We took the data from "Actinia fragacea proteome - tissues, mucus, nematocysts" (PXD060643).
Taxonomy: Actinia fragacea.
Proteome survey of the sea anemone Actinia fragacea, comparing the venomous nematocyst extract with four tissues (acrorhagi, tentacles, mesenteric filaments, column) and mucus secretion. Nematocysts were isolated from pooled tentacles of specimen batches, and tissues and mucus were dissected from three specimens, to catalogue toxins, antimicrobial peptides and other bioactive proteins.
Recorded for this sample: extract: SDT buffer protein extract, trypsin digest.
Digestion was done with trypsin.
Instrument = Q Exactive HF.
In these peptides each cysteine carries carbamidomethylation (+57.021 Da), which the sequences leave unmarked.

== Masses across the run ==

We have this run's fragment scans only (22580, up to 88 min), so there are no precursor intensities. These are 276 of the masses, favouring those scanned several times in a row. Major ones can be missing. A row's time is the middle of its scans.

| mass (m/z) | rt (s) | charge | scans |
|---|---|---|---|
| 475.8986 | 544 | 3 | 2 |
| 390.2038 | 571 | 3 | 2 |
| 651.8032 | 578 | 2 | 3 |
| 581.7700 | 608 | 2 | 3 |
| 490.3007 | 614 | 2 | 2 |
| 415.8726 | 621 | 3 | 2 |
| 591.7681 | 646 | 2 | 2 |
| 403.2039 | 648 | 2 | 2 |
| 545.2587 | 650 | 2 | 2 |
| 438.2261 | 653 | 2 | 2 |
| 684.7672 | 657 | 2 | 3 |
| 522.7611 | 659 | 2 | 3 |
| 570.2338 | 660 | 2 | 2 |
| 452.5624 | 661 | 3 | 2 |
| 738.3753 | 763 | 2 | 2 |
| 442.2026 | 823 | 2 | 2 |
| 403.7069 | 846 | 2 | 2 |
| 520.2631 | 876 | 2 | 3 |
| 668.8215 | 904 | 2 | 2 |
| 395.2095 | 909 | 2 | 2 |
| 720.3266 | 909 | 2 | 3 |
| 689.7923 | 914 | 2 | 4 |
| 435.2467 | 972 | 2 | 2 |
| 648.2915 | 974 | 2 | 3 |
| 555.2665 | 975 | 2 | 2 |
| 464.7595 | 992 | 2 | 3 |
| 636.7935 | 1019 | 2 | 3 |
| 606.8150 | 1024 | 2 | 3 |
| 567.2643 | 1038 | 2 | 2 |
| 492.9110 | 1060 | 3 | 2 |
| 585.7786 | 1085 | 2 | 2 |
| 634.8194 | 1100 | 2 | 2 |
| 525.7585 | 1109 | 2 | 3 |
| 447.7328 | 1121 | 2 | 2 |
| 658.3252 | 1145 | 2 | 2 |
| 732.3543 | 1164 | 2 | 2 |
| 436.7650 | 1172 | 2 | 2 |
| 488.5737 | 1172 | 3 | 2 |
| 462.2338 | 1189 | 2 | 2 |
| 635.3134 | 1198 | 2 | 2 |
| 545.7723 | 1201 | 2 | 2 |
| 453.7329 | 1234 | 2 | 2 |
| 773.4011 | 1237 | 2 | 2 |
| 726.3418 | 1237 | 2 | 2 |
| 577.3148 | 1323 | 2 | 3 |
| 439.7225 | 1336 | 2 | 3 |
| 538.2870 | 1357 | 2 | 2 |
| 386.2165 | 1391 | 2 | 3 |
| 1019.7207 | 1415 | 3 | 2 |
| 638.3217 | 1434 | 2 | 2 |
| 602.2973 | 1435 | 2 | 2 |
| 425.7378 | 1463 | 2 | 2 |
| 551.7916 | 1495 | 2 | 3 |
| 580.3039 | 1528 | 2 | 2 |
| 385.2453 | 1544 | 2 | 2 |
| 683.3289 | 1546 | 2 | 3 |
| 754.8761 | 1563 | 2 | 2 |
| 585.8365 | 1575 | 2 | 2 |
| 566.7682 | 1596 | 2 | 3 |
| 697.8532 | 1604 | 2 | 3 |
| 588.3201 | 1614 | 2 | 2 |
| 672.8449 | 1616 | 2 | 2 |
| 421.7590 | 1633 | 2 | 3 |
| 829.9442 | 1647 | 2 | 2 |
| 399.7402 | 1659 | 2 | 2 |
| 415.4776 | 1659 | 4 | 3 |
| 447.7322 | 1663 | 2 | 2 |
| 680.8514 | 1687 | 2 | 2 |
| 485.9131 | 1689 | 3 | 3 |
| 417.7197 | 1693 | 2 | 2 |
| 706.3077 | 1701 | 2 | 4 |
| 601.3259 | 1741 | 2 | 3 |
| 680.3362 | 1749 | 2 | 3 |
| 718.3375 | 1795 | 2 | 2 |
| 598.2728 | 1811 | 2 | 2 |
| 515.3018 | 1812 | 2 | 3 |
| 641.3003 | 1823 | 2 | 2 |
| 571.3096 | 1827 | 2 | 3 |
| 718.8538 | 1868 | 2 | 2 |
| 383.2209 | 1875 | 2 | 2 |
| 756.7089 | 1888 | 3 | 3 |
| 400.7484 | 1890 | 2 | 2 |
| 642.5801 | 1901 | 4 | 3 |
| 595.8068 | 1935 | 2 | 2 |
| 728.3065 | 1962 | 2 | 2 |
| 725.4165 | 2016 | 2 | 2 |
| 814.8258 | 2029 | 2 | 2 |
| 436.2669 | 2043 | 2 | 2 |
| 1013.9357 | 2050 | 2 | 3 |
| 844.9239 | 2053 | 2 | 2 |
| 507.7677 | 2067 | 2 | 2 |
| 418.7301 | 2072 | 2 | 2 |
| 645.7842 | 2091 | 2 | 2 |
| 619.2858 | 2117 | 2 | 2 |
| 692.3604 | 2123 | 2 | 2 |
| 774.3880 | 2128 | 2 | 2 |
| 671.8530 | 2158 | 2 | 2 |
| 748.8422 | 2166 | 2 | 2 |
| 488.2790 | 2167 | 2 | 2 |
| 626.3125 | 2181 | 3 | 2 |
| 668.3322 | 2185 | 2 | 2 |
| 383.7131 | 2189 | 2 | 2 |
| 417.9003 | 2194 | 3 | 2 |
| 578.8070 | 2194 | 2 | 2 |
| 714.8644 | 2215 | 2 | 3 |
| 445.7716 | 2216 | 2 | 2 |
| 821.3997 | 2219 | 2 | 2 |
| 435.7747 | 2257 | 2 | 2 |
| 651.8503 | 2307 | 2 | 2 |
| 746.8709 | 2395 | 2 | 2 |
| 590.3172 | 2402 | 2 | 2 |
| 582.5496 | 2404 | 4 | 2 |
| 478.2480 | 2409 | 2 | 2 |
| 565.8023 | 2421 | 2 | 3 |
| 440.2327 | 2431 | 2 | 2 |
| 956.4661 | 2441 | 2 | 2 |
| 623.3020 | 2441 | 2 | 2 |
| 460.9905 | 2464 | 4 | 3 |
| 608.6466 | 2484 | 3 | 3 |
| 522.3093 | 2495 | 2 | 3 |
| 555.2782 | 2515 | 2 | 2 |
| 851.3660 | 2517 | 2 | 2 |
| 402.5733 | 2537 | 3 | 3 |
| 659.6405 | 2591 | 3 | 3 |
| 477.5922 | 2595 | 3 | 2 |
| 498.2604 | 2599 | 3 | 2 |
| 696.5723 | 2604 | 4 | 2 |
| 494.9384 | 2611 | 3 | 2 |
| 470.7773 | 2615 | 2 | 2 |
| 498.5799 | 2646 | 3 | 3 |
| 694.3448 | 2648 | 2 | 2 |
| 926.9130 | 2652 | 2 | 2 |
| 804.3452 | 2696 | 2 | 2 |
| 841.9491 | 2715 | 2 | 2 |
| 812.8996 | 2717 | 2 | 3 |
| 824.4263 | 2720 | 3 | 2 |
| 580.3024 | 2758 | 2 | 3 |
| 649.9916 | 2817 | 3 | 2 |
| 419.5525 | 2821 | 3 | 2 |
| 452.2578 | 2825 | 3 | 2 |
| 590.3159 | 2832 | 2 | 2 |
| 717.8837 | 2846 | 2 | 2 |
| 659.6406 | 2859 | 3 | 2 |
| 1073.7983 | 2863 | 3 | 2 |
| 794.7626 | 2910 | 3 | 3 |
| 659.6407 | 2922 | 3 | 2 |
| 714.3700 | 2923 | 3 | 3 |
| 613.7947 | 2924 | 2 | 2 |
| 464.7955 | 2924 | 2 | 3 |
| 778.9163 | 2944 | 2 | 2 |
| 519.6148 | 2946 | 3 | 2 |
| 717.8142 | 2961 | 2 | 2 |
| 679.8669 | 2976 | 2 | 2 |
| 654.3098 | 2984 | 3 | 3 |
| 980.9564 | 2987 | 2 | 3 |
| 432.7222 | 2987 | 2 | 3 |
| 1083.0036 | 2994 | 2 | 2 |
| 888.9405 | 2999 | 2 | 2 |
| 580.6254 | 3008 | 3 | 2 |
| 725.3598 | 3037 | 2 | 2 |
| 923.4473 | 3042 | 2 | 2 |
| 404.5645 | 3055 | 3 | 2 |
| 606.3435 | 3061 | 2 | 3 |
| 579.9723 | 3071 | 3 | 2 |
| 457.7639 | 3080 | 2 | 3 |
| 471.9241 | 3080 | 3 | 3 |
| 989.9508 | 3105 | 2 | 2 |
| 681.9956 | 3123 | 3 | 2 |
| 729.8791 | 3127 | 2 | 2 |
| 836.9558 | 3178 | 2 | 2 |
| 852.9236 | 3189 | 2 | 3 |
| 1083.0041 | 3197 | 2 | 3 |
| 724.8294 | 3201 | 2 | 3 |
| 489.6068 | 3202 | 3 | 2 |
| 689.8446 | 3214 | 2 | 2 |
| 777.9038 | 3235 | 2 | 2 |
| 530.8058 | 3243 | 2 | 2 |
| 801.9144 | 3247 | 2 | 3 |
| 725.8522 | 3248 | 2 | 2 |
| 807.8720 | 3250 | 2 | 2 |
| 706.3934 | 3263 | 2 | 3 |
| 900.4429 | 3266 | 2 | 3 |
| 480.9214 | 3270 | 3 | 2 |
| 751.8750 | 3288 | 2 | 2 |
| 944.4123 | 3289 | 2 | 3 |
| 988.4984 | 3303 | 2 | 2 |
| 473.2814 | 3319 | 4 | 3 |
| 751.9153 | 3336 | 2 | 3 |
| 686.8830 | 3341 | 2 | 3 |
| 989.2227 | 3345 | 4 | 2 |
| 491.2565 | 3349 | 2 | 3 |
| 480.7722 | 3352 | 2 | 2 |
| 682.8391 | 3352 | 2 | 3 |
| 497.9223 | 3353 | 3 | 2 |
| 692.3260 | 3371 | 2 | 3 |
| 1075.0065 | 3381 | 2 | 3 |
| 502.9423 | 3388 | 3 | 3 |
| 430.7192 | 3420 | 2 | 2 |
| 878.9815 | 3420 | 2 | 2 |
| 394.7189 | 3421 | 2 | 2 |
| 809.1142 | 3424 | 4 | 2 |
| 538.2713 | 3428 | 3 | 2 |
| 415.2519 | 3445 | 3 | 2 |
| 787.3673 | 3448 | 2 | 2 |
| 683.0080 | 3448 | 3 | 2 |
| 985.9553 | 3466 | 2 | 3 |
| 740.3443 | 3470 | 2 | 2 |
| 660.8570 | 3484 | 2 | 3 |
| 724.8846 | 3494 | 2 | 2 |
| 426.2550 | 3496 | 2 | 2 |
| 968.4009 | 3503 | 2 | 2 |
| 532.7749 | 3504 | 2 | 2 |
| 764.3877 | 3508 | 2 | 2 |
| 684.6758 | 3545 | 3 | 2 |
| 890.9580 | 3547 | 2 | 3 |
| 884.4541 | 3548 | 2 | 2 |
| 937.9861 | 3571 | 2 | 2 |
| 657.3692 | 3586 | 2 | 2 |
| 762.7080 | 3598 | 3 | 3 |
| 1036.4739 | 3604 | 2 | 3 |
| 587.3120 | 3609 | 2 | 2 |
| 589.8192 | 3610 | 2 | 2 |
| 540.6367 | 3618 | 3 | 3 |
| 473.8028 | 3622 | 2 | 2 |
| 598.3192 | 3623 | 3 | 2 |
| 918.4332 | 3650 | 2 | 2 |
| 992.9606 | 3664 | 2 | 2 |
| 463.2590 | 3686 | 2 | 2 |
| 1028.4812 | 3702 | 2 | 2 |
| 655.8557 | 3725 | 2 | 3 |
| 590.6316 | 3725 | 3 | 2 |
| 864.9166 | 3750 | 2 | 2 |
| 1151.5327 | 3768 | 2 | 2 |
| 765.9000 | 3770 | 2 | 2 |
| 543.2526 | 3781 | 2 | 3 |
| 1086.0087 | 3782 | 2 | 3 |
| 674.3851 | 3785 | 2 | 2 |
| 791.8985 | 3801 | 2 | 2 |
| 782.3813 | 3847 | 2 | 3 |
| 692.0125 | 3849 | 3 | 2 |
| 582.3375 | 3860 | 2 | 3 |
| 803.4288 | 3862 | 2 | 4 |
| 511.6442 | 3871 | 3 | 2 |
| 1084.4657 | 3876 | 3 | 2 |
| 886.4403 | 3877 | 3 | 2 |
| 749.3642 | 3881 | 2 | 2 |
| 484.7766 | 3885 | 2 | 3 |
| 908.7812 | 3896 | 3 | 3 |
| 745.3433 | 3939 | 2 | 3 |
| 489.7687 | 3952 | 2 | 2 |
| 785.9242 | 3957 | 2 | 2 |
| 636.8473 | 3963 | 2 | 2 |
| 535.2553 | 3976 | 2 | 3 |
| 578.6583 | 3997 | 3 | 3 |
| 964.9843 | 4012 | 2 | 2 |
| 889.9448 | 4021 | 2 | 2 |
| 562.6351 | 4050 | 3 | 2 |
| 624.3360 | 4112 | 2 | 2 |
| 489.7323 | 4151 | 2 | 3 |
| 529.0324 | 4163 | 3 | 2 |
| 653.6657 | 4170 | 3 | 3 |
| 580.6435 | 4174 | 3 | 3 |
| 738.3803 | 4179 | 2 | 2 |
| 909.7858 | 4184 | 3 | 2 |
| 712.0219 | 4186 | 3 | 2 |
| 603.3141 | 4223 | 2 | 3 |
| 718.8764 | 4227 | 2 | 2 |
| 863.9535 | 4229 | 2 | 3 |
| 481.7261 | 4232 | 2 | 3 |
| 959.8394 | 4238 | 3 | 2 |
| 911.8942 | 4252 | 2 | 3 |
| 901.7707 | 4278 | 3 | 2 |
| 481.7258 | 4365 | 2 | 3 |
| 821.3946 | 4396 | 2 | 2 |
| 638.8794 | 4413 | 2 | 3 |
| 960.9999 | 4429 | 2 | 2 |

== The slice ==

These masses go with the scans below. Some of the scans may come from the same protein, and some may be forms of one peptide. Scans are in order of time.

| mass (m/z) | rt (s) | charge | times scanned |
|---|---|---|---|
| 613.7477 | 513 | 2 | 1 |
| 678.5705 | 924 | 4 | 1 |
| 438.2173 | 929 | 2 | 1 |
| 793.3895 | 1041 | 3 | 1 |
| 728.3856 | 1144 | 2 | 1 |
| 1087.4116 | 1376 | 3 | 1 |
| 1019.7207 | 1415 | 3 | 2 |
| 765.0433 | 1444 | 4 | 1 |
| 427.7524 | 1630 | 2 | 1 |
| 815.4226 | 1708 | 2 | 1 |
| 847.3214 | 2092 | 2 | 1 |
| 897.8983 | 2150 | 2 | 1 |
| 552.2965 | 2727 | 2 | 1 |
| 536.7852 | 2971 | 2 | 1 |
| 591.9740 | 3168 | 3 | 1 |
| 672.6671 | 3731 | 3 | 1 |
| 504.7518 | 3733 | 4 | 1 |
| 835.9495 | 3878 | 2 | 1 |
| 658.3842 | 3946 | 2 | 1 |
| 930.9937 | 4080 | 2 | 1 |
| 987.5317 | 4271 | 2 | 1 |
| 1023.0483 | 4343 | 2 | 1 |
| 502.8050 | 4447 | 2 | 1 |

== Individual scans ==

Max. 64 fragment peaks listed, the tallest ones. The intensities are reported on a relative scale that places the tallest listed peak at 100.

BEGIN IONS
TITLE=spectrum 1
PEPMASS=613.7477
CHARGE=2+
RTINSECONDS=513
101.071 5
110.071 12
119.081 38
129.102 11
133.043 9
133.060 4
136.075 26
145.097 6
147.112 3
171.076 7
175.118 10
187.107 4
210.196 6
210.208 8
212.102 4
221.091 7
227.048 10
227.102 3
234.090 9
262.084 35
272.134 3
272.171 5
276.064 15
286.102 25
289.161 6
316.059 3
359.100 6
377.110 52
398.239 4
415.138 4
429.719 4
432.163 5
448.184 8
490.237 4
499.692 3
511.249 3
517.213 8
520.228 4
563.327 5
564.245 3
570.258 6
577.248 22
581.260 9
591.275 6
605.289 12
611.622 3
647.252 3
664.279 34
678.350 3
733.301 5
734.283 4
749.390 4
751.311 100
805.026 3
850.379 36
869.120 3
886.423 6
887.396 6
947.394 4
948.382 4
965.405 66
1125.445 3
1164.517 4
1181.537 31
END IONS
Proposed peptide: TCDVSSGACNR
ID confidence: 0.99
Peaks accounted for: 133.043 C(cam) immonium; 175.118 y1+; 187.107 internal VS; 234.090 a2+; 262.084 b2+; 272.134 y2-NH3+; 276.064 internal CD; 289.161 y2+; 359.100 b3-H2O+; 377.110 b3+; 432.163 y3-NH3+; 520.228 y4+; 577.248 y5+; 647.252 y6-NH3+; 664.279 y6+; 733.301 y7-H2O+; 734.283 y7-NH3+; 751.311 y7+; 850.379 y8+; 947.394 y9-H2O+; 948.382 y9-NH3+; 965.405 y9+; 1125.445 y10+

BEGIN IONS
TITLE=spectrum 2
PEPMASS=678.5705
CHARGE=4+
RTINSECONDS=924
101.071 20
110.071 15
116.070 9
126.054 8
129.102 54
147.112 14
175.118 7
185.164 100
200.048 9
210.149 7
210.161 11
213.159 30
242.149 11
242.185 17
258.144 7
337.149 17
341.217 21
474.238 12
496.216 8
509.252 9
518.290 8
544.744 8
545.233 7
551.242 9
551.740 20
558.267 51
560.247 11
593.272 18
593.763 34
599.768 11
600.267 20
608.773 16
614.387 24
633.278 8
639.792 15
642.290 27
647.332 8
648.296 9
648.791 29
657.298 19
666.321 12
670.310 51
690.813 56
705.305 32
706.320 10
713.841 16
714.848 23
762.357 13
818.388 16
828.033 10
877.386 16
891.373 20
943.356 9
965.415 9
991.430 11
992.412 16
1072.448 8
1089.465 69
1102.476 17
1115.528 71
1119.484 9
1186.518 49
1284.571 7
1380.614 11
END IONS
Proposed peptide: VIQWATHHKDDPPPPDDDENKEK
ID confidence: 0.99
Peaks accounted for: 101.071 Q immonium; 110.071 H immonium; 129.102 y1-H2O+; 147.112 y1+; 185.164 a2+; 213.159 b2+; 242.149 internal IQ; 258.144 y2-H2O+; 341.217 b3+; 496.216 internal HKDD; 509.252 b13+++; 518.290 y4+; 545.233 y9++; 593.763 y10++; 633.278 y11-H2O++; 642.290 y11++; 647.332 y5+; 666.321 b11++; 690.813 y12++; 714.848 b12++; 762.357 y6+; 877.386 y7+; 992.412 y8+; 1072.448 y9-NH3+; 1089.465 y9+; 1186.518 y10+; 1380.614 y12+

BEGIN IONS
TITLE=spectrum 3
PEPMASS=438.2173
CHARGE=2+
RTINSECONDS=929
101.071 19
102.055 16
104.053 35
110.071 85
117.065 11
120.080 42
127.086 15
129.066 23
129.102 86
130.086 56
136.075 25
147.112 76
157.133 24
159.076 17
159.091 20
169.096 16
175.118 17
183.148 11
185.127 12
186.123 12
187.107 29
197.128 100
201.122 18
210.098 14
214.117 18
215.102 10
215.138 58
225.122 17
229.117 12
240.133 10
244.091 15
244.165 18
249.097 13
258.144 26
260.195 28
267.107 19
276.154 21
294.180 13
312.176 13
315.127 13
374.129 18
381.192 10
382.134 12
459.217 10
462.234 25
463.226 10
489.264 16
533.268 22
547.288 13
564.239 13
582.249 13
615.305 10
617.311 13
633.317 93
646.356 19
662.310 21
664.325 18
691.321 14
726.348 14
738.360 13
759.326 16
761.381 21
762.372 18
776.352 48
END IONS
Proposed peptide: HEDLSFK
ID confidence: 0.95
Peaks accounted for: 102.055 E immonium; 110.071 H immonium; 120.080 F immonium; 129.102 y1-H2O+; 130.086 y1-NH3+; 147.112 y1+; 249.097 b2-H2O+; 267.107 b2+; 294.180 y2+; 382.134 b3+; 564.239 b5-H2O+; 582.249 b5+; 738.360 y6+

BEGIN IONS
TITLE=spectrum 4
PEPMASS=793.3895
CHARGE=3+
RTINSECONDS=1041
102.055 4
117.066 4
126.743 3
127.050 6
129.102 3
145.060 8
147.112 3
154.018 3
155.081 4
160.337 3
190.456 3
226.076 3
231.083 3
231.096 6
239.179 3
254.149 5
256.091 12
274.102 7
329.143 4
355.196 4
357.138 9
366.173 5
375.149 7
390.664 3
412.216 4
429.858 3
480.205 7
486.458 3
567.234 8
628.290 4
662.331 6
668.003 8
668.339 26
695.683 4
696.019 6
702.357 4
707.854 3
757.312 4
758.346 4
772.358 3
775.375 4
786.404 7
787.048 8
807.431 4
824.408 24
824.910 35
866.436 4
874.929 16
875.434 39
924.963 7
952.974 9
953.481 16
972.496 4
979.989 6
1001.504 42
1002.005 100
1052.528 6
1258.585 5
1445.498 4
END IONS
Proposed peptide: GSETPGVTPHRPGSETPGATPSTR isolated at M+2
ID confidence: 0.90
Peaks accounted for: 102.055 E immonium; 117.066 a2+; 127.050 b2-H2O+; 145.060 b2+; 254.149 internal PGV; 256.091 b3-H2O+; 274.102 b3+; 355.196 internal TPGV; 357.138 b4-H2O+; 375.149 b4+; 628.290 b7+; 786.404 y8+; 787.048 precursor-NH3+++; 824.408 y16++; 824.910 y16++ isotope; 874.929 y17++; 875.434 y17++ isotope; 952.974 y19++; 953.481 y19++ isotope; 1001.504 y20++; 1002.005 y20++ isotope

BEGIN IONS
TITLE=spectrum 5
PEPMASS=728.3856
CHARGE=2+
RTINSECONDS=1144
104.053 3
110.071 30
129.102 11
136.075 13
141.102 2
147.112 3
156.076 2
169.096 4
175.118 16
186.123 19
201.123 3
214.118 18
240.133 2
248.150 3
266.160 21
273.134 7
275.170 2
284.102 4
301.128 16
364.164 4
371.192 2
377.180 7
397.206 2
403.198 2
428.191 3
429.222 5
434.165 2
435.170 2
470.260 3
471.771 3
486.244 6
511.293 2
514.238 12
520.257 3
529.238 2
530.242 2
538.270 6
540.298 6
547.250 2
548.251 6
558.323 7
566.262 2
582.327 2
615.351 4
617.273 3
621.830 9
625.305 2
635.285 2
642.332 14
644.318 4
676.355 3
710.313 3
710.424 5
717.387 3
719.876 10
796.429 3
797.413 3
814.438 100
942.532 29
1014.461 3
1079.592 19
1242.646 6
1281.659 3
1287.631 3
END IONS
Proposed peptide: NVYHKPSINLDR
ID confidence: 0.99
Peaks accounted for: 110.071 H immonium; 136.075 Y immonium; 175.118 y1+; 186.123 a2+; 201.123 internal SI; 214.118 b2+; 266.160 internal HK; 273.134 internal YH-CO; 301.128 internal YH; 377.180 b3+; 429.222 internal YHK; 471.771 y8++; 486.244 a4+; 514.238 b4+; 540.298 y9++; 621.830 y10++; 625.305 b5-NH3+; 642.332 b5+; 717.387 y6+; 719.876 precursor-NH3++; 796.429 y7-H2O+; 797.413 y7-NH3+; 814.438 y7+; 942.532 y8+; 1079.592 y9+; 1242.646 y10+; 1281.659 b11+

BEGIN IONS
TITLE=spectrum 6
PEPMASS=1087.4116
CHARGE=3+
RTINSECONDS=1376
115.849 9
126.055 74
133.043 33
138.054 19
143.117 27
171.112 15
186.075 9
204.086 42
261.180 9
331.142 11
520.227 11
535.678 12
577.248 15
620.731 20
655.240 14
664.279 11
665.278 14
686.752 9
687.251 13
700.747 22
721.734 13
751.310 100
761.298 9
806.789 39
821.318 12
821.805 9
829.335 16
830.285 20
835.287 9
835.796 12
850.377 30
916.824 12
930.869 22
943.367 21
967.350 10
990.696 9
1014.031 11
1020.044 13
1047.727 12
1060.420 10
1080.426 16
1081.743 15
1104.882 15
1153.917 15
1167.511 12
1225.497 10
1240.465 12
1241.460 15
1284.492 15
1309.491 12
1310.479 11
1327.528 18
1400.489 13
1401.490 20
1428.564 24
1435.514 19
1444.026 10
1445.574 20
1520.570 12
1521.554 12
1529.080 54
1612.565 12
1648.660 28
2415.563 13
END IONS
Proposed peptide: AVCCSDHIHCCPNGYTCDVSSGACNR, carrying O-linked sugar of composition HexNAc1 (+203.079 Da) at an undetermined site
ID confidence: 0.90
Peaks accounted for: 133.043 C(cam) immonium; 138.054 oxonium HexNAc fragment; 143.117 a2+; 171.112 b2+; 186.075 oxonium HexNAc-H2O; 204.086 oxonium HexNAc; 331.142 b3+; 520.227 y4+; 577.248 y5+; 620.731 b10++; 664.279 y6+; 700.747 b11++; 751.310 y7+; 829.335 y15++; 830.285 b7+; 850.377 y8+; 943.367 b8+; 1080.426 b9+; 1153.917 b19++; 1240.465 b10+; 1241.460 b10+ isotope; 1400.489 b11+; 1401.490 b11+ isotope; 1428.564 y13-H2O+; 1435.514 y24-NH3++; 1444.026 y24++; 1529.080 Y0++

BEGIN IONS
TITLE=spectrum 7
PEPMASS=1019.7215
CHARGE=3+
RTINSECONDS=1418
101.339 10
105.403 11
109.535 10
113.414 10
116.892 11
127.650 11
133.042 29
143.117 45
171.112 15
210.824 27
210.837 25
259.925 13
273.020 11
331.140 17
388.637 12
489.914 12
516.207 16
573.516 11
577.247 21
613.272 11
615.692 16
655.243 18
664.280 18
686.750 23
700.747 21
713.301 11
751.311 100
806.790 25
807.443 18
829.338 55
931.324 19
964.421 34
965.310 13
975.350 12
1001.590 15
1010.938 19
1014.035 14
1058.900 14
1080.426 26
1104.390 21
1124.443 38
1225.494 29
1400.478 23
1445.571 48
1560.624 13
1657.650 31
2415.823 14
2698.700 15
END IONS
Compared with scan 1, this peptide measures about 1830.66 Da heavier. The peaks in common include scan 1's y5+, y6+ and y7+.
Proposed peptide: AVCCSDHIHCCPNGYTCDVSSGACNR
ID confidence: 0.90
Peaks accounted for: 133.042 C(cam) immonium; 143.117 a2+; 171.112 b2+; 331.140 b3+; 577.247 y5+; 664.280 y6+; 700.747 b11++; 751.311 y7+; 829.338 y15++; 1014.035 precursor-NH3+++; 1080.426 b9+; 1104.390 b18++; 1400.478 b11+; 1560.624 y14+; 1657.650 y15+

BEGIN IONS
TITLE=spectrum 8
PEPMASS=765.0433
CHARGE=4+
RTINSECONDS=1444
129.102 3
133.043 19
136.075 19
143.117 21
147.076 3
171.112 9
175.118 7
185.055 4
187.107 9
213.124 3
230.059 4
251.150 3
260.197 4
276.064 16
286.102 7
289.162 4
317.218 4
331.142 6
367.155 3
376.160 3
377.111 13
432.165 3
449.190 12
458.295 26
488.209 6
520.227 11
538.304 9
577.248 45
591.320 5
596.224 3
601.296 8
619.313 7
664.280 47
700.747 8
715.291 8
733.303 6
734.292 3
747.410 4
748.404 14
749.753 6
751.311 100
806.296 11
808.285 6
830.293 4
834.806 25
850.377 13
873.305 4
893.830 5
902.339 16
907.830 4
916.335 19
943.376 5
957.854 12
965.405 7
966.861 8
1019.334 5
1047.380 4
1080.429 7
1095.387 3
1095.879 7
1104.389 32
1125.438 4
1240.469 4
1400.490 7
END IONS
The same neutral mass as scan 7, in a different charge state and at about the same time. Recurring here: scan 7's b3+, b9+, b11+, b11++, b18++, y5+, y6+ and y7+.
Proposed peptide: AVCCSDHIHCCPNGYTCDVSSGACNR
ID confidence: 0.99
Peaks accounted for: 133.043 C(cam) immonium; 136.075 Y immonium; 143.117 a2+; 171.112 b2+; 175.118 y1+; 187.107 internal VS; 251.150 internal HI; 276.064 internal CD; 289.162 y2+; 331.142 b3+; 367.155 y7-H2O++; 376.160 y7++; 377.111 internal TCD; 432.165 y3-NH3+; 449.190 y3+; 520.227 y4+; 577.248 y5+; 664.280 y6+; 700.747 b11++; 733.303 y7-H2O+; 734.292 y7-NH3+; 751.311 y7+; 806.296 b13++; 830.293 b7+; 834.806 b14++; 850.377 y8+; 907.830 b15-NH3++; 916.335 b15++; 943.376 b8+; 957.854 b16-H2O++; 965.405 y9+; 966.861 b16++; 1080.429 b9+; 1095.387 b18-H2O++; 1095.879 b18-NH3++; 1104.389 b18++; 1125.438 y10+; 1240.469 b10+; 1400.490 b11+

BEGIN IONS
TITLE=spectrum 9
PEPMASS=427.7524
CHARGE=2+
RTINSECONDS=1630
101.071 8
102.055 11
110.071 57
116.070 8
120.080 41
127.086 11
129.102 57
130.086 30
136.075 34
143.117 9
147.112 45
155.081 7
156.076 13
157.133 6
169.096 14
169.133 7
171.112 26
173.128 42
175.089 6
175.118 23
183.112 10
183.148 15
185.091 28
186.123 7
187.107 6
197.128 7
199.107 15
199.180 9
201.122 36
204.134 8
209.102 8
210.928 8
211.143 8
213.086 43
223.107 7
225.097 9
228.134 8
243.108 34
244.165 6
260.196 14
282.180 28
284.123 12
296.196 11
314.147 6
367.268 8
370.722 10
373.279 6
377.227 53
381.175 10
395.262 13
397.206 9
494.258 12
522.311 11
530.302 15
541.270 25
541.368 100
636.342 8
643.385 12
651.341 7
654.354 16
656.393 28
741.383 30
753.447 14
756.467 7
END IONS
Proposed peptide: TPDPALLK
ID confidence: 0.99
Peaks accounted for: 129.102 y1-H2O+; 130.086 y1-NH3+; 147.112 y1+; 171.112 a2+; 199.107 b2+; 260.196 y2+; 282.180 internal PAL; 284.123 internal DPA; 373.279 y3+; 377.227 y7++; 381.175 internal PDPA; 395.262 internal PALL; 397.206 internal DPAL; 494.258 internal PDPAL; 541.368 y5+; 656.393 y6+; 753.447 y7+

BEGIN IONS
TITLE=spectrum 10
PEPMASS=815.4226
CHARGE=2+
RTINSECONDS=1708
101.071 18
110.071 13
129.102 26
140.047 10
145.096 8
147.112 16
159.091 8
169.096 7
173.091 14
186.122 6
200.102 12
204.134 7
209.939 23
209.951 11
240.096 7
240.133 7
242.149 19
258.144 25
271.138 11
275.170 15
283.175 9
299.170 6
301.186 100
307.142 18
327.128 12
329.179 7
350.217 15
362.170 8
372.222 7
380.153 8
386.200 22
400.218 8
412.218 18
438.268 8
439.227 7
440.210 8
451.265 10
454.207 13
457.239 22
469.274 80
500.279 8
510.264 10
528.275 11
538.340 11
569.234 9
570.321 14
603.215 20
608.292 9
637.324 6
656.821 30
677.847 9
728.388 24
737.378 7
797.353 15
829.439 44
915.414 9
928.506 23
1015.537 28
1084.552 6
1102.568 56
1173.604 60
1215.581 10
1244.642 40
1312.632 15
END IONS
Proposed peptide: SGLQAASSVTGTTPAPGK
ID confidence: 0.99
Peaks accounted for: 101.071 Q immonium; 129.102 y1-H2O+; 147.112 y1+; 169.096 internal PA; 186.122 y2-H2O+; 200.102 internal QA; 204.134 y2+; 240.133 b3-H2O+; 242.149 internal LQ; 258.144 b3+; 271.138 internal QAA; 283.175 y3-H2O+; 299.170 internal GLQ; 301.186 y3+; 372.222 y4+; 386.200 b4+; 439.227 b5-H2O+; 440.210 b5-NH3+; 457.239 b5+; 469.274 y5+; 500.279 a6+; 510.264 b6-H2O+; 528.275 b6+; 570.321 y6+; 677.847 y15-H2O++; 728.388 y8+; 829.439 y9+; 928.506 y10+; 1015.537 y11+; 1084.552 y12-H2O+; 1102.568 y12+; 1173.604 y13+; 1244.642 y14+; 1312.632 b15-NH3+

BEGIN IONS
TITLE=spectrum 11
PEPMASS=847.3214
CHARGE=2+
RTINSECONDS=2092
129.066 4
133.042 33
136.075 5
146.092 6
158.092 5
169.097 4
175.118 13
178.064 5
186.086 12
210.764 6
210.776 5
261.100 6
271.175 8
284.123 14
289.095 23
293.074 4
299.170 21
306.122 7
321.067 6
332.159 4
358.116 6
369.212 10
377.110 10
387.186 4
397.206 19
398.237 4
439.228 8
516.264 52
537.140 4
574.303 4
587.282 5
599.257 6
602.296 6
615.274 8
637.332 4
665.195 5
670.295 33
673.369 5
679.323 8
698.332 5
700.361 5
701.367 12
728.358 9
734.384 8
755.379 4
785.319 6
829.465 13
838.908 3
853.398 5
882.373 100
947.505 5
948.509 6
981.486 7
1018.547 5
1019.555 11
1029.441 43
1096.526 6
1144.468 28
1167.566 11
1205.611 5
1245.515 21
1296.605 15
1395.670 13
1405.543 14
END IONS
Proposed peptide: AGCCTDFPDACTYR
ID confidence: 0.99
Peaks accounted for: 129.066 b2+; 133.042 C(cam) immonium; 136.075 Y immonium; 158.092 y1-NH3+; 175.118 y1+; 261.100 a3+; 284.123 internal PDA; 289.095 b3+; 293.074 internal CC-CO; 321.067 internal CC; 377.110 internal CTD; 439.228 y3+; 537.140 internal CCTD; 599.257 y4+; 665.195 b6+; 670.295 y5+; 785.319 y6+; 882.373 y7+; 1029.441 y8+; 1144.468 y9+; 1245.515 y10+; 1405.543 y11+

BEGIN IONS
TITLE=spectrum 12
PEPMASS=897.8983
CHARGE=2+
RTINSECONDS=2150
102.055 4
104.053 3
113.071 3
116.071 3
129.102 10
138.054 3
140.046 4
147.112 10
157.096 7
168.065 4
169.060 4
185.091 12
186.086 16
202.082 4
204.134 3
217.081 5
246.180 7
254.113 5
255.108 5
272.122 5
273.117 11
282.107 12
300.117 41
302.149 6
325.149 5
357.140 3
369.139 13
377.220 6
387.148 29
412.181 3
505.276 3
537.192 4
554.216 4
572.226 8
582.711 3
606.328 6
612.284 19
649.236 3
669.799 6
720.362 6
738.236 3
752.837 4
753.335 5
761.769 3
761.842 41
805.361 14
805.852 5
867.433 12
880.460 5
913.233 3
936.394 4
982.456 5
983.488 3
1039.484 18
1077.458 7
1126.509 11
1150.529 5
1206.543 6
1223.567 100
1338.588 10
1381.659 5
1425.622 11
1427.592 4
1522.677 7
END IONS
Proposed peptide: ANSPSDPSGDFNTQMVK
ID confidence: 0.99
Peaks accounted for: 104.053 M immonium; 129.102 y1-H2O+; 147.112 y1+; 157.096 internal SP-CO; 169.060 b2-NH3+; 185.091 internal SP; 186.086 b2+; 202.082 internal NS; 246.180 y2+; 254.113 internal SPS-H2O; 255.108 b3-H2O+; 272.122 internal SPS; 273.117 b3+; 282.107 internal PSD-H2O; 300.117 internal PSD; 357.140 internal DPSG; 377.220 y3+; 387.148 internal SPSD; 505.276 y4+; 554.216 b6-H2O+; 572.226 b6+; 606.328 y5+; 612.284 y11++; 669.799 y12++; 720.362 y6+; 752.837 y14-H2O++; 753.335 y14-NH3++; 761.842 y14++; 805.361 y15++; 867.433 y7+; 982.456 y8+; 1039.484 y9+; 1126.509 y10+; 1206.543 y11-NH3+; 1223.567 y11+; 1338.588 y12+; 1425.622 y13+; 1522.677 y14+

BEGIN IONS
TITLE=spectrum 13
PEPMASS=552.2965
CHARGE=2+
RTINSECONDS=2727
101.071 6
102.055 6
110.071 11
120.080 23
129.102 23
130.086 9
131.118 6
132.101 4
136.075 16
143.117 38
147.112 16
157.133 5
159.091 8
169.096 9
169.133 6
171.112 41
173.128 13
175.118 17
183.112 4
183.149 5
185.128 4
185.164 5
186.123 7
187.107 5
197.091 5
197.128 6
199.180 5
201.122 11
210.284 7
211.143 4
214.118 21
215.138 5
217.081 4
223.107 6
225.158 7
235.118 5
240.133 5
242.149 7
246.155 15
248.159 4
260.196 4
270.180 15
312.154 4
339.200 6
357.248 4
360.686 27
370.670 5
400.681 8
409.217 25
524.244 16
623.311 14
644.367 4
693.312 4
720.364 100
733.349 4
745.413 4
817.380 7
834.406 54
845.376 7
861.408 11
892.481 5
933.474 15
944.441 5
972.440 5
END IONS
Proposed peptide: GLVNPVDSFR
ID confidence: 0.99
Peaks accounted for: 120.080 F immonium; 143.117 a2+; 169.133 internal PV-CO; 171.112 b2+; 175.118 y1+; 186.123 internal VN-CO; 197.128 internal PV; 214.118 internal VN; 270.180 b3+; 312.154 internal PVD; 360.686 y6++; 409.217 y3+; 524.244 y4+; 623.311 y5+; 720.364 y6+; 817.380 y7-NH3+; 834.406 y7+; 933.474 y8+

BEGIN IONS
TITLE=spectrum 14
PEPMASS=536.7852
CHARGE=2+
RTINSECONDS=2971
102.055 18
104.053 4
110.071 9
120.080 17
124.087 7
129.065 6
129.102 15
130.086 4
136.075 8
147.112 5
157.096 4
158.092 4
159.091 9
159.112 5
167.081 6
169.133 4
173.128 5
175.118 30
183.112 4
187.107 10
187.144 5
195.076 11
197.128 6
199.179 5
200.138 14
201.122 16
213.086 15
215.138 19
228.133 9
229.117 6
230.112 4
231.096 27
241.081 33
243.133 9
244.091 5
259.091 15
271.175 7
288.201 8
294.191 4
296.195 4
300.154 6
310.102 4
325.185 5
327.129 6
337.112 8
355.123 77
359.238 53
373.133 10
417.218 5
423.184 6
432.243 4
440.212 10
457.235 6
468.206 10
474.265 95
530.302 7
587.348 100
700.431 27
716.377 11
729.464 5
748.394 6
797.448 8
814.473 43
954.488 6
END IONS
Proposed peptide: EENLIDALR
ID confidence: 0.99
Peaks accounted for: 102.055 a1+; 158.092 y1-NH3+; 175.118 y1+; 200.138 internal NL-CO; 201.122 internal ID-CO; 228.133 internal NL; 229.117 internal ID; 231.096 a2+; 241.081 b2-H2O+; 244.091 internal EN; 259.091 b2+; 271.175 y2-NH3+; 288.201 y2+; 300.154 internal IDA; 355.123 b3-H2O+; 359.238 y3+; 373.133 b3+; 457.235 y4-NH3+; 468.206 b4-H2O+; 474.265 y4+; 587.348 y5+; 700.431 y6+; 797.448 y7-NH3+; 814.473 y7+

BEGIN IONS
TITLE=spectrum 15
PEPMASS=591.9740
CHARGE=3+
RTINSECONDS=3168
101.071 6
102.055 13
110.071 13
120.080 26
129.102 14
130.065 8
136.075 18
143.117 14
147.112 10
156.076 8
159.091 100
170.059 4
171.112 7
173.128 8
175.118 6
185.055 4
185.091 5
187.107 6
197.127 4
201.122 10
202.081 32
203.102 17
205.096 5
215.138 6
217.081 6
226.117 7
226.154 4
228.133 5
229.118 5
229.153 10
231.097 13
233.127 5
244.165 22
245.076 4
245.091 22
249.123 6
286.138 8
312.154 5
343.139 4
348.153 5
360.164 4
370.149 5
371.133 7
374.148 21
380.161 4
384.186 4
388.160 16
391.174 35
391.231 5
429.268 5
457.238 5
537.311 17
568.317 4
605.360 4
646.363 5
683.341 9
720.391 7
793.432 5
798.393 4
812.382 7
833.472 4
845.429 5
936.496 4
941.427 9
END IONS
Proposed peptide: NRPLSDEELDTLFPK
ID confidence: 0.99
Peaks accounted for: 102.055 E immonium; 120.080 F immonium; 129.102 y1-H2O+; 147.112 y1+; 226.154 y2-H2O+; 244.165 y2+; 391.231 y3+; 568.317 b5+; 605.360 y5+; 683.341 b6+; 720.391 y6+; 812.382 b7+; 833.472 y7+; 941.427 b8+

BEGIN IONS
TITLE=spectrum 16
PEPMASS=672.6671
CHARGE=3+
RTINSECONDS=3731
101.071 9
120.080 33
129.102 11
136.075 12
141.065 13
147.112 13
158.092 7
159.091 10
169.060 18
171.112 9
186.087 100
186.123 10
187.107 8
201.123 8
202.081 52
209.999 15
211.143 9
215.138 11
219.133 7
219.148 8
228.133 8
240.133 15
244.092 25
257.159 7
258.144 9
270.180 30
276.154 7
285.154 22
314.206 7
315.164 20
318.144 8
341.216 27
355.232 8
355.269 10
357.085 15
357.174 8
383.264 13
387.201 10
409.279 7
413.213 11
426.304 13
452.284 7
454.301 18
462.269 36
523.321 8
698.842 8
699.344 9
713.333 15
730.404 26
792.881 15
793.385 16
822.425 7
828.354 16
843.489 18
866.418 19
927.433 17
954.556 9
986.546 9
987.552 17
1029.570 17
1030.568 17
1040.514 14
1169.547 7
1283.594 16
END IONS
Proposed peptide: ANVFSTLNELVDHYHEK
ID confidence: 0.99
Peaks accounted for: 120.080 F immonium; 129.102 y1-H2O+; 136.075 Y immonium; 147.112 y1+; 158.092 a2+; 169.060 b2-NH3+; 186.087 b2+; 257.159 a3+; 258.144 y2-H2O+; 276.154 y2+; 285.154 b3+; 357.174 y5++; 413.213 y3+; 698.842 y11++; 699.344 y11++ isotope; 713.333 y5+; 792.881 y13++; 793.385 b14-H2O++; 828.354 y6+; 866.418 y14++; 927.433 y7+; 1040.514 y8+; 1169.547 y9+; 1283.594 y10+

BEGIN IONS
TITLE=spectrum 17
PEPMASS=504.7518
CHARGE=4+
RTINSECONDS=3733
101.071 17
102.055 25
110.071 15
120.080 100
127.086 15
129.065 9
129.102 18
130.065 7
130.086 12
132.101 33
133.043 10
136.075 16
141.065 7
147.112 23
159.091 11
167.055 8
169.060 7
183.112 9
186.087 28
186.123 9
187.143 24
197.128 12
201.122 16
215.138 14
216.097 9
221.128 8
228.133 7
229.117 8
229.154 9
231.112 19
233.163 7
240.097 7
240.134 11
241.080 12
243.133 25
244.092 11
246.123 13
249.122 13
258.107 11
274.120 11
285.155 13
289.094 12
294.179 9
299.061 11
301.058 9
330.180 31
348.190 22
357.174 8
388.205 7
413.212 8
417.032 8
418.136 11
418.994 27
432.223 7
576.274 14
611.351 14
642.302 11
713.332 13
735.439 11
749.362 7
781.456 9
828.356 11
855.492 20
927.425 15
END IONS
The same neutral mass as scan 16, in a different charge state and at about the same time. Recurring here: scan 16's b2+, b3+, y1+, y3+, y5+, y5++, y6+ and y7+.
Proposed peptide: ANVFSTLNELVDHYHEK
ID confidence: 0.99
Peaks accounted for: 102.055 E immonium; 110.071 H immonium; 120.080 F immonium; 129.102 y1-H2O+; 130.086 y1-NH3+; 136.075 Y immonium; 147.112 y1+; 169.060 b2-NH3+; 186.087 b2+; 285.155 b3+; 357.174 y5++; 413.212 y3+; 432.223 b4+; 576.274 y4+; 642.302 y10++; 713.332 y5+; 749.362 y12++; 828.356 y6+; 927.425 y7+

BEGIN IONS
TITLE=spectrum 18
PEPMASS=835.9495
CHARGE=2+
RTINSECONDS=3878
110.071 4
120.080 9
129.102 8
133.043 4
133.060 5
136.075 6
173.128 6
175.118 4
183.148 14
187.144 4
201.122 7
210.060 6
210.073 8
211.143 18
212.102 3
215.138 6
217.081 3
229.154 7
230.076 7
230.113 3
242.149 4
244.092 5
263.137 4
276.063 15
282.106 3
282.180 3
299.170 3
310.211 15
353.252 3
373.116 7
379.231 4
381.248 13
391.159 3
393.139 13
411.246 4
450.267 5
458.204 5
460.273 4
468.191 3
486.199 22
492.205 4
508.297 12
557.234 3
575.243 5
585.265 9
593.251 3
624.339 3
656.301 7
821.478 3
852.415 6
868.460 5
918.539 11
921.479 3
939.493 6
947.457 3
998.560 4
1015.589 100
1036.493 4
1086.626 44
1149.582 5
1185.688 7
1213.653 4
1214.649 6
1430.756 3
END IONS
Proposed peptide: DCPLVAPPPPIEIPR
ID confidence: 0.99
Peaks accounted for: 133.043 C(cam) immonium; 175.118 y1+; 183.148 internal PL-CO; 211.143 internal PL; 276.063 b2+; 310.211 internal PLV; 373.116 b3+; 381.248 internal PLVA; 411.246 y7++; 458.204 a4+; 468.191 b4-H2O+; 486.199 b4+; 508.297 y9++; 585.265 b5+; 656.301 b6+; 821.478 y7+; 918.539 y8+; 947.457 b9+; 998.560 y9-NH3+; 1015.589 y9+; 1086.626 y10+; 1185.688 y11+

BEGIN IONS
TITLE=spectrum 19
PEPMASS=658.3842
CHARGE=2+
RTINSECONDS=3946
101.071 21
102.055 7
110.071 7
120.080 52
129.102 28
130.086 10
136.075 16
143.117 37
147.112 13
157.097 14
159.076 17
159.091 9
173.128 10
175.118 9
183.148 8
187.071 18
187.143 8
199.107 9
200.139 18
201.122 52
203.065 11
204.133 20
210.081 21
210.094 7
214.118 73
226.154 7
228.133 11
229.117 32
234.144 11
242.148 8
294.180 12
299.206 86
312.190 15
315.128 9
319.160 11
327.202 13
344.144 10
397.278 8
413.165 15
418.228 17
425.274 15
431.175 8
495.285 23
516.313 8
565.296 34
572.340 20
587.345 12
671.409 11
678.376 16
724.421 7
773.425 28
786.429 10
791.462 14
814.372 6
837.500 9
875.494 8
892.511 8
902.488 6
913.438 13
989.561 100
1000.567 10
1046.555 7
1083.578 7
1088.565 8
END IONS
Proposed peptide: VGGIPTLIFVDGK
ID confidence: 0.99
Peaks accounted for: 120.080 F immonium; 129.102 a2+; 130.086 y1-NH3+; 147.112 y1+; 157.097 b2+; 204.133 y2+; 214.118 b3+; 228.133 internal GGI; 294.180 internal IPT-H2O; 299.206 a4+; 312.190 internal IPT; 319.160 y3+; 327.202 b4+; 418.228 y4+; 425.274 internal IPTL; 495.285 y9++; 565.296 y5+; 572.340 internal PTLIF; 671.409 internal PTLIFV; 678.376 y6+; 791.462 y7+; 892.511 y8+; 989.561 y9+

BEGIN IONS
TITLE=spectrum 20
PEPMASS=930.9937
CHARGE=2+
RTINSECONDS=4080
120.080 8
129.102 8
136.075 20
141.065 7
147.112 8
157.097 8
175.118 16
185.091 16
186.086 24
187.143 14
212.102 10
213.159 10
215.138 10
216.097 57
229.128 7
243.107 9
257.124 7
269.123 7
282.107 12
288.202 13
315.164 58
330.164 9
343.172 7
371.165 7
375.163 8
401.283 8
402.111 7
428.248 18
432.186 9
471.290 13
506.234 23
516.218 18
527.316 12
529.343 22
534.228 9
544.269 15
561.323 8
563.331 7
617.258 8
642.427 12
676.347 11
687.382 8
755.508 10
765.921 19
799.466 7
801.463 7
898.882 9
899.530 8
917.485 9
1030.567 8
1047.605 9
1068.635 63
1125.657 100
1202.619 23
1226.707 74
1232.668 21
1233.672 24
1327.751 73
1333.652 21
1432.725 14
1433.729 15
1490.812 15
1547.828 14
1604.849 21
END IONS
Proposed peptide: GGAAGGYTTGPSELIQILR
ID confidence: 0.99
Peaks accounted for: 136.075 Y immonium; 157.097 internal PS-CO; 175.118 y1+; 185.091 internal PS; 186.086 b3+; 229.128 a4+; 257.124 b4+; 288.202 y2+; 330.164 internal SEL; 343.172 a6+; 371.165 b6+; 401.283 y3+; 506.234 a7+; 516.218 b7-H2O+; 529.343 y4+; 534.228 b7+; 563.331 y10++; 642.427 y5+; 755.508 y6+; 1068.635 y9+; 1125.657 y10+; 1226.707 y11+; 1327.751 y12+; 1490.812 y13+; 1547.828 y14+; 1604.849 y15+

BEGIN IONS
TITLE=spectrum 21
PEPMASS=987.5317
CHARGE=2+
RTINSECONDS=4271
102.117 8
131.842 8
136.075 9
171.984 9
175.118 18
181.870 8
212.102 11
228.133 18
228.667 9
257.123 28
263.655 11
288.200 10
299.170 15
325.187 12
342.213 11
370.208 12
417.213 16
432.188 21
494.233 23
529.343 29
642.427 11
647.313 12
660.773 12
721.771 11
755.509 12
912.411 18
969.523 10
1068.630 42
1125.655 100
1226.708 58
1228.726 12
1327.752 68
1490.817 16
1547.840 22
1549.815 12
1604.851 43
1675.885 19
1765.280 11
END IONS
Relative to scan 20, this peptide measures about 113.08 Da heavier. The peaks in common include scan 20's y6+, y9+, y10+, y11+, y12+, y13+, y14+ and y15+. Shifted by that mass: scan 20's b3+ to 299.170 (b4+ here), b4+ to 370.208 (b5+ here), b7+ to 647.313 (b8+ here).
Proposed peptide: LGGAAGGYTTGPSELIQILR
ID confidence: 0.99
Peaks accounted for: 136.075 Y immonium; 175.118 y1+; 228.133 b3+; 257.123 internal GGAA; 288.200 y2+; 299.170 b4+; 342.213 a5+; 370.208 b5+; 529.343 y4+; 642.427 y5+; 647.313 b8+; 755.509 y6+; 1068.630 y9+; 1125.655 y10+; 1226.708 y11+; 1327.752 y12+; 1490.817 y13+; 1547.840 y14+; 1604.851 y15+; 1675.885 y16+

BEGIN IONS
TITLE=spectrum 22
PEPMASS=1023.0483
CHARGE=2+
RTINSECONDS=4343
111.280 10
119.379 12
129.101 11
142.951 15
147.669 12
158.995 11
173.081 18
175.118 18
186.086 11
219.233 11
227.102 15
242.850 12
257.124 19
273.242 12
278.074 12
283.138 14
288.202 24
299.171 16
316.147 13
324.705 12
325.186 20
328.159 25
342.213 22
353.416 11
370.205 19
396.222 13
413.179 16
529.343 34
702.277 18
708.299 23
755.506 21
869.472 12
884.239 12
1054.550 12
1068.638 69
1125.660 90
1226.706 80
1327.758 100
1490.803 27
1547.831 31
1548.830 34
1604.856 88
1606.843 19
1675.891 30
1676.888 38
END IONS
Compared with scan 21, the neutral mass is about 71.03 Da heavier. Recurring here: scan 21's y9+, y10+, y11+, y12+, y13+, y14+, y15+ and y16+. Shifted by that mass: scan 21's b3+ to 299.171 (b4+ here), b4+ to 370.205 (b5+ here).
Proposed peptide: ALGGAAGGYTTGPSELIQILR
ID confidence: 0.90
Peaks accounted for: 175.118 y1+; 186.086 internal GGA; 257.124 internal GGAA; 288.202 y2+; 299.171 b4+; 342.213 a5+; 370.205 b5+; 529.343 y4+; 755.506 y6+; 1068.638 y9+; 1125.660 y10+; 1226.706 y11+; 1327.758 y12+; 1490.803 y13+; 1547.831 y14+; 1548.830 y14+ isotope; 1604.856 y15+; 1675.891 y16+; 1676.888 y16+ isotope

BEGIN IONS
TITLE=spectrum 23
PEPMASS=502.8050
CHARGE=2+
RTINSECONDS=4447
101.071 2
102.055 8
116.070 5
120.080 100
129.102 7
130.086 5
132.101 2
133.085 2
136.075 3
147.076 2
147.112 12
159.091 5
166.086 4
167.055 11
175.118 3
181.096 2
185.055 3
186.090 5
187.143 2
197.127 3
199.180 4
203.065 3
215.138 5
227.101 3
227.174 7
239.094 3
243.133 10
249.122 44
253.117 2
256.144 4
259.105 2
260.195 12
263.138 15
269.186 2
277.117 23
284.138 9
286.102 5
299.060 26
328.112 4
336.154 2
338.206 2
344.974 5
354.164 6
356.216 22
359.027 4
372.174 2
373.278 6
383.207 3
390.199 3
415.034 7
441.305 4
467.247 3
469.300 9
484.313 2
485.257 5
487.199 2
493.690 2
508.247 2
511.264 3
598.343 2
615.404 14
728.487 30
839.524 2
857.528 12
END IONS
Proposed peptide: FELLELLK
ID confidence: 0.99
Peaks accounted for: 102.055 E immonium; 120.080 F immonium; 129.102 y1-H2O+; 130.086 y1-NH3+; 147.112 y1+; 199.180 internal LL-CO; 215.138 internal EL-CO; 227.174 internal LL; 243.133 internal EL; 249.122 a2+; 259.105 b2-H2O+; 260.195 y2+; 277.117 b2+; 338.206 internal ELL-H2O; 356.216 internal ELL; 373.278 y3+; 390.199 b3+; 469.300 internal LLEL; 484.313 y4-H2O+; 485.257 internal ELLE; 615.404 y5+; 728.487 y6+; 839.524 y7-H2O+; 857.528 y7+

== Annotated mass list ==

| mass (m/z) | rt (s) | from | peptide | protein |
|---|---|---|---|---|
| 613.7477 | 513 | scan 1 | TCDVSSGACNR | Progranulin-like (A0A6P8IC93) |
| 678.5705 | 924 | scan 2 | VIQWATHHKDDPPPPDDDENKEK | S-phase kinase-associated protein 1 (A0A6P8I1V0) |
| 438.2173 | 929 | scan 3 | HEDLSFK | Tyrosine-protein kinase (A0A6P8HKI4) |
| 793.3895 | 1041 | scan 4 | GSETPGVTPHRPGSETPGATPSTR isolated at M+2 | Splicing factor 3B subunit 1 (A0A6P8HJB8) |
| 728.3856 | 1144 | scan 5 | NVYHKPSINLDR | Large ribosomal subunit protein uL15 (A0A6P8HX90) |
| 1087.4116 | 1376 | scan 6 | AVCCSDHIHCCPNGYTCDVSSGACNR, carrying O-linked sugar of composition HexNAc1 (+203.079 Da) at an undetermined site | Progranulin-like (A0A6P8IC93) |
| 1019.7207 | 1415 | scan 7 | AVCCSDHIHCCPNGYTCDVSSGACNR | Progranulin-like (A0A6P8IC93) |
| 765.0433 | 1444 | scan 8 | AVCCSDHIHCCPNGYTCDVSSGACNR | Progranulin-like (A0A6P8IC93) |
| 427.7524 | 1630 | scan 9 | TPDPALLK | Splicing factor 3B subunit 1 (A0A6P8HJB8) |
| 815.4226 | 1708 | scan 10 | SGLQAASSVTGTTPAPGK | Androglobin-like isoform X5 (A0A6P8IUT0) |
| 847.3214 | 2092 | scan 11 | AGCCTDFPDACTYR | Uncharacterized protein LOC116307653 (A0A6P8J1K9) |
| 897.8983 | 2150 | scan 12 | ANSPSDPSGDFNTQMVK | Ubiquitin carboxyl-terminal hydrolase (A0A6P8HA04) |
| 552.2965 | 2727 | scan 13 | GLVNPVDSFR | Ubiquitin carboxyl-terminal hydrolase (A0A6P8HA04) |
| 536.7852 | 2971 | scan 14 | EENLIDALR | Uncharacterized protein LOC116307653 (A0A6P8J1K9) |
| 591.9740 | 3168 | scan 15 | NRPLSDEELDTLFPK | Splicing factor 3B subunit 1 (A0A6P8HJB8) |
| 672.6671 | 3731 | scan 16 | ANVFSTLNELVDHYHEK | Tyrosine-protein kinase (A0A6P8HKI4) |
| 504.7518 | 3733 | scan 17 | ANVFSTLNELVDHYHEK | Tyrosine-protein kinase (A0A6P8HKI4) |
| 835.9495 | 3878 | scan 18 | DCPLVAPPPPIEIPR | Androglobin-like isoform X5 (A0A6P8IUT0) |
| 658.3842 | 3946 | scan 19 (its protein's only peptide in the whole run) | VGGIPTLIFVDGK | Nucleoredoxin (A0A6P8HWQ9) (rests on one peptide) |
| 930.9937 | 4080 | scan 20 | GGAAGGYTTGPSELIQILR | 2-amino-3-ketobutyrate coenzyme A ligase, mitochondrial (A0A6P8J2K4) |
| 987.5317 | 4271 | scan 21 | LGGAAGGYTTGPSELIQILR | 2-amino-3-ketobutyrate coenzyme A ligase, mitochondrial (A0A6P8J2K4) |
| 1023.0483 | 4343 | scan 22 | ALGGAAGGYTTGPSELIQILR | 2-amino-3-ketobutyrate coenzyme A ligase, mitochondrial (A0A6P8J2K4) |
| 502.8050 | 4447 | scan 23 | FELLELLK | Splicing factor 3B subunit 1 (A0A6P8HJB8) |

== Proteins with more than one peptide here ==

- Scans 1, 6, 7 and 8: 2 peptides of Progranulin-like (LOC116298313, A0A6P8IC93, Actinia tenebrosa). These scans cover residues 154-179 of its 437 residues.
- Scans 3, 16 and 17: 2 peptides of Tyrosine-protein kinase (LOC116293580, A0A6P8HKI4, Actinia tenebrosa). These scans cover residues 72-78 and 186-202 of its 507 residues.
- Scans 4, 9, 15 and 23: 4 peptides of Splicing factor 3B subunit 1 (LOC116293217, A0A6P8HJB8, Actinia tenebrosa). These scans cover residues 148-155, 245-268, 410-424 and 1074-1081 of its 1318 residues.
- Scans 10 and 18: 2 peptides of Androglobin-like isoform X5 (LOC116305313, A0A6P8IUT0, Actinia tenebrosa). These scans cover residues 463-477 and 817-834 of its 1841 residues.
- Scans 11 and 14: 2 peptides of Uncharacterized protein LOC116307653 (LOC116307653, A0A6P8J1K9, Actinia tenebrosa). These scans cover residues 132-145 and 468-476 of its 646 residues.
- Scans 12 and 13: 2 peptides of Ubiquitin carboxyl-terminal hydrolase (LOC116289244, A0A6P8HA04, Actinia tenebrosa). These scans cover residues 272-288 and 366-375 of its 725 residues.
- Scans 20, 21 and 22: 3 peptides of 2-amino-3-ketobutyrate coenzyme A ligase, mitochondrial (LOC116306389, A0A6P8J2K4, Actinia tenebrosa). These scans cover residues 269-289 of its 424 residues.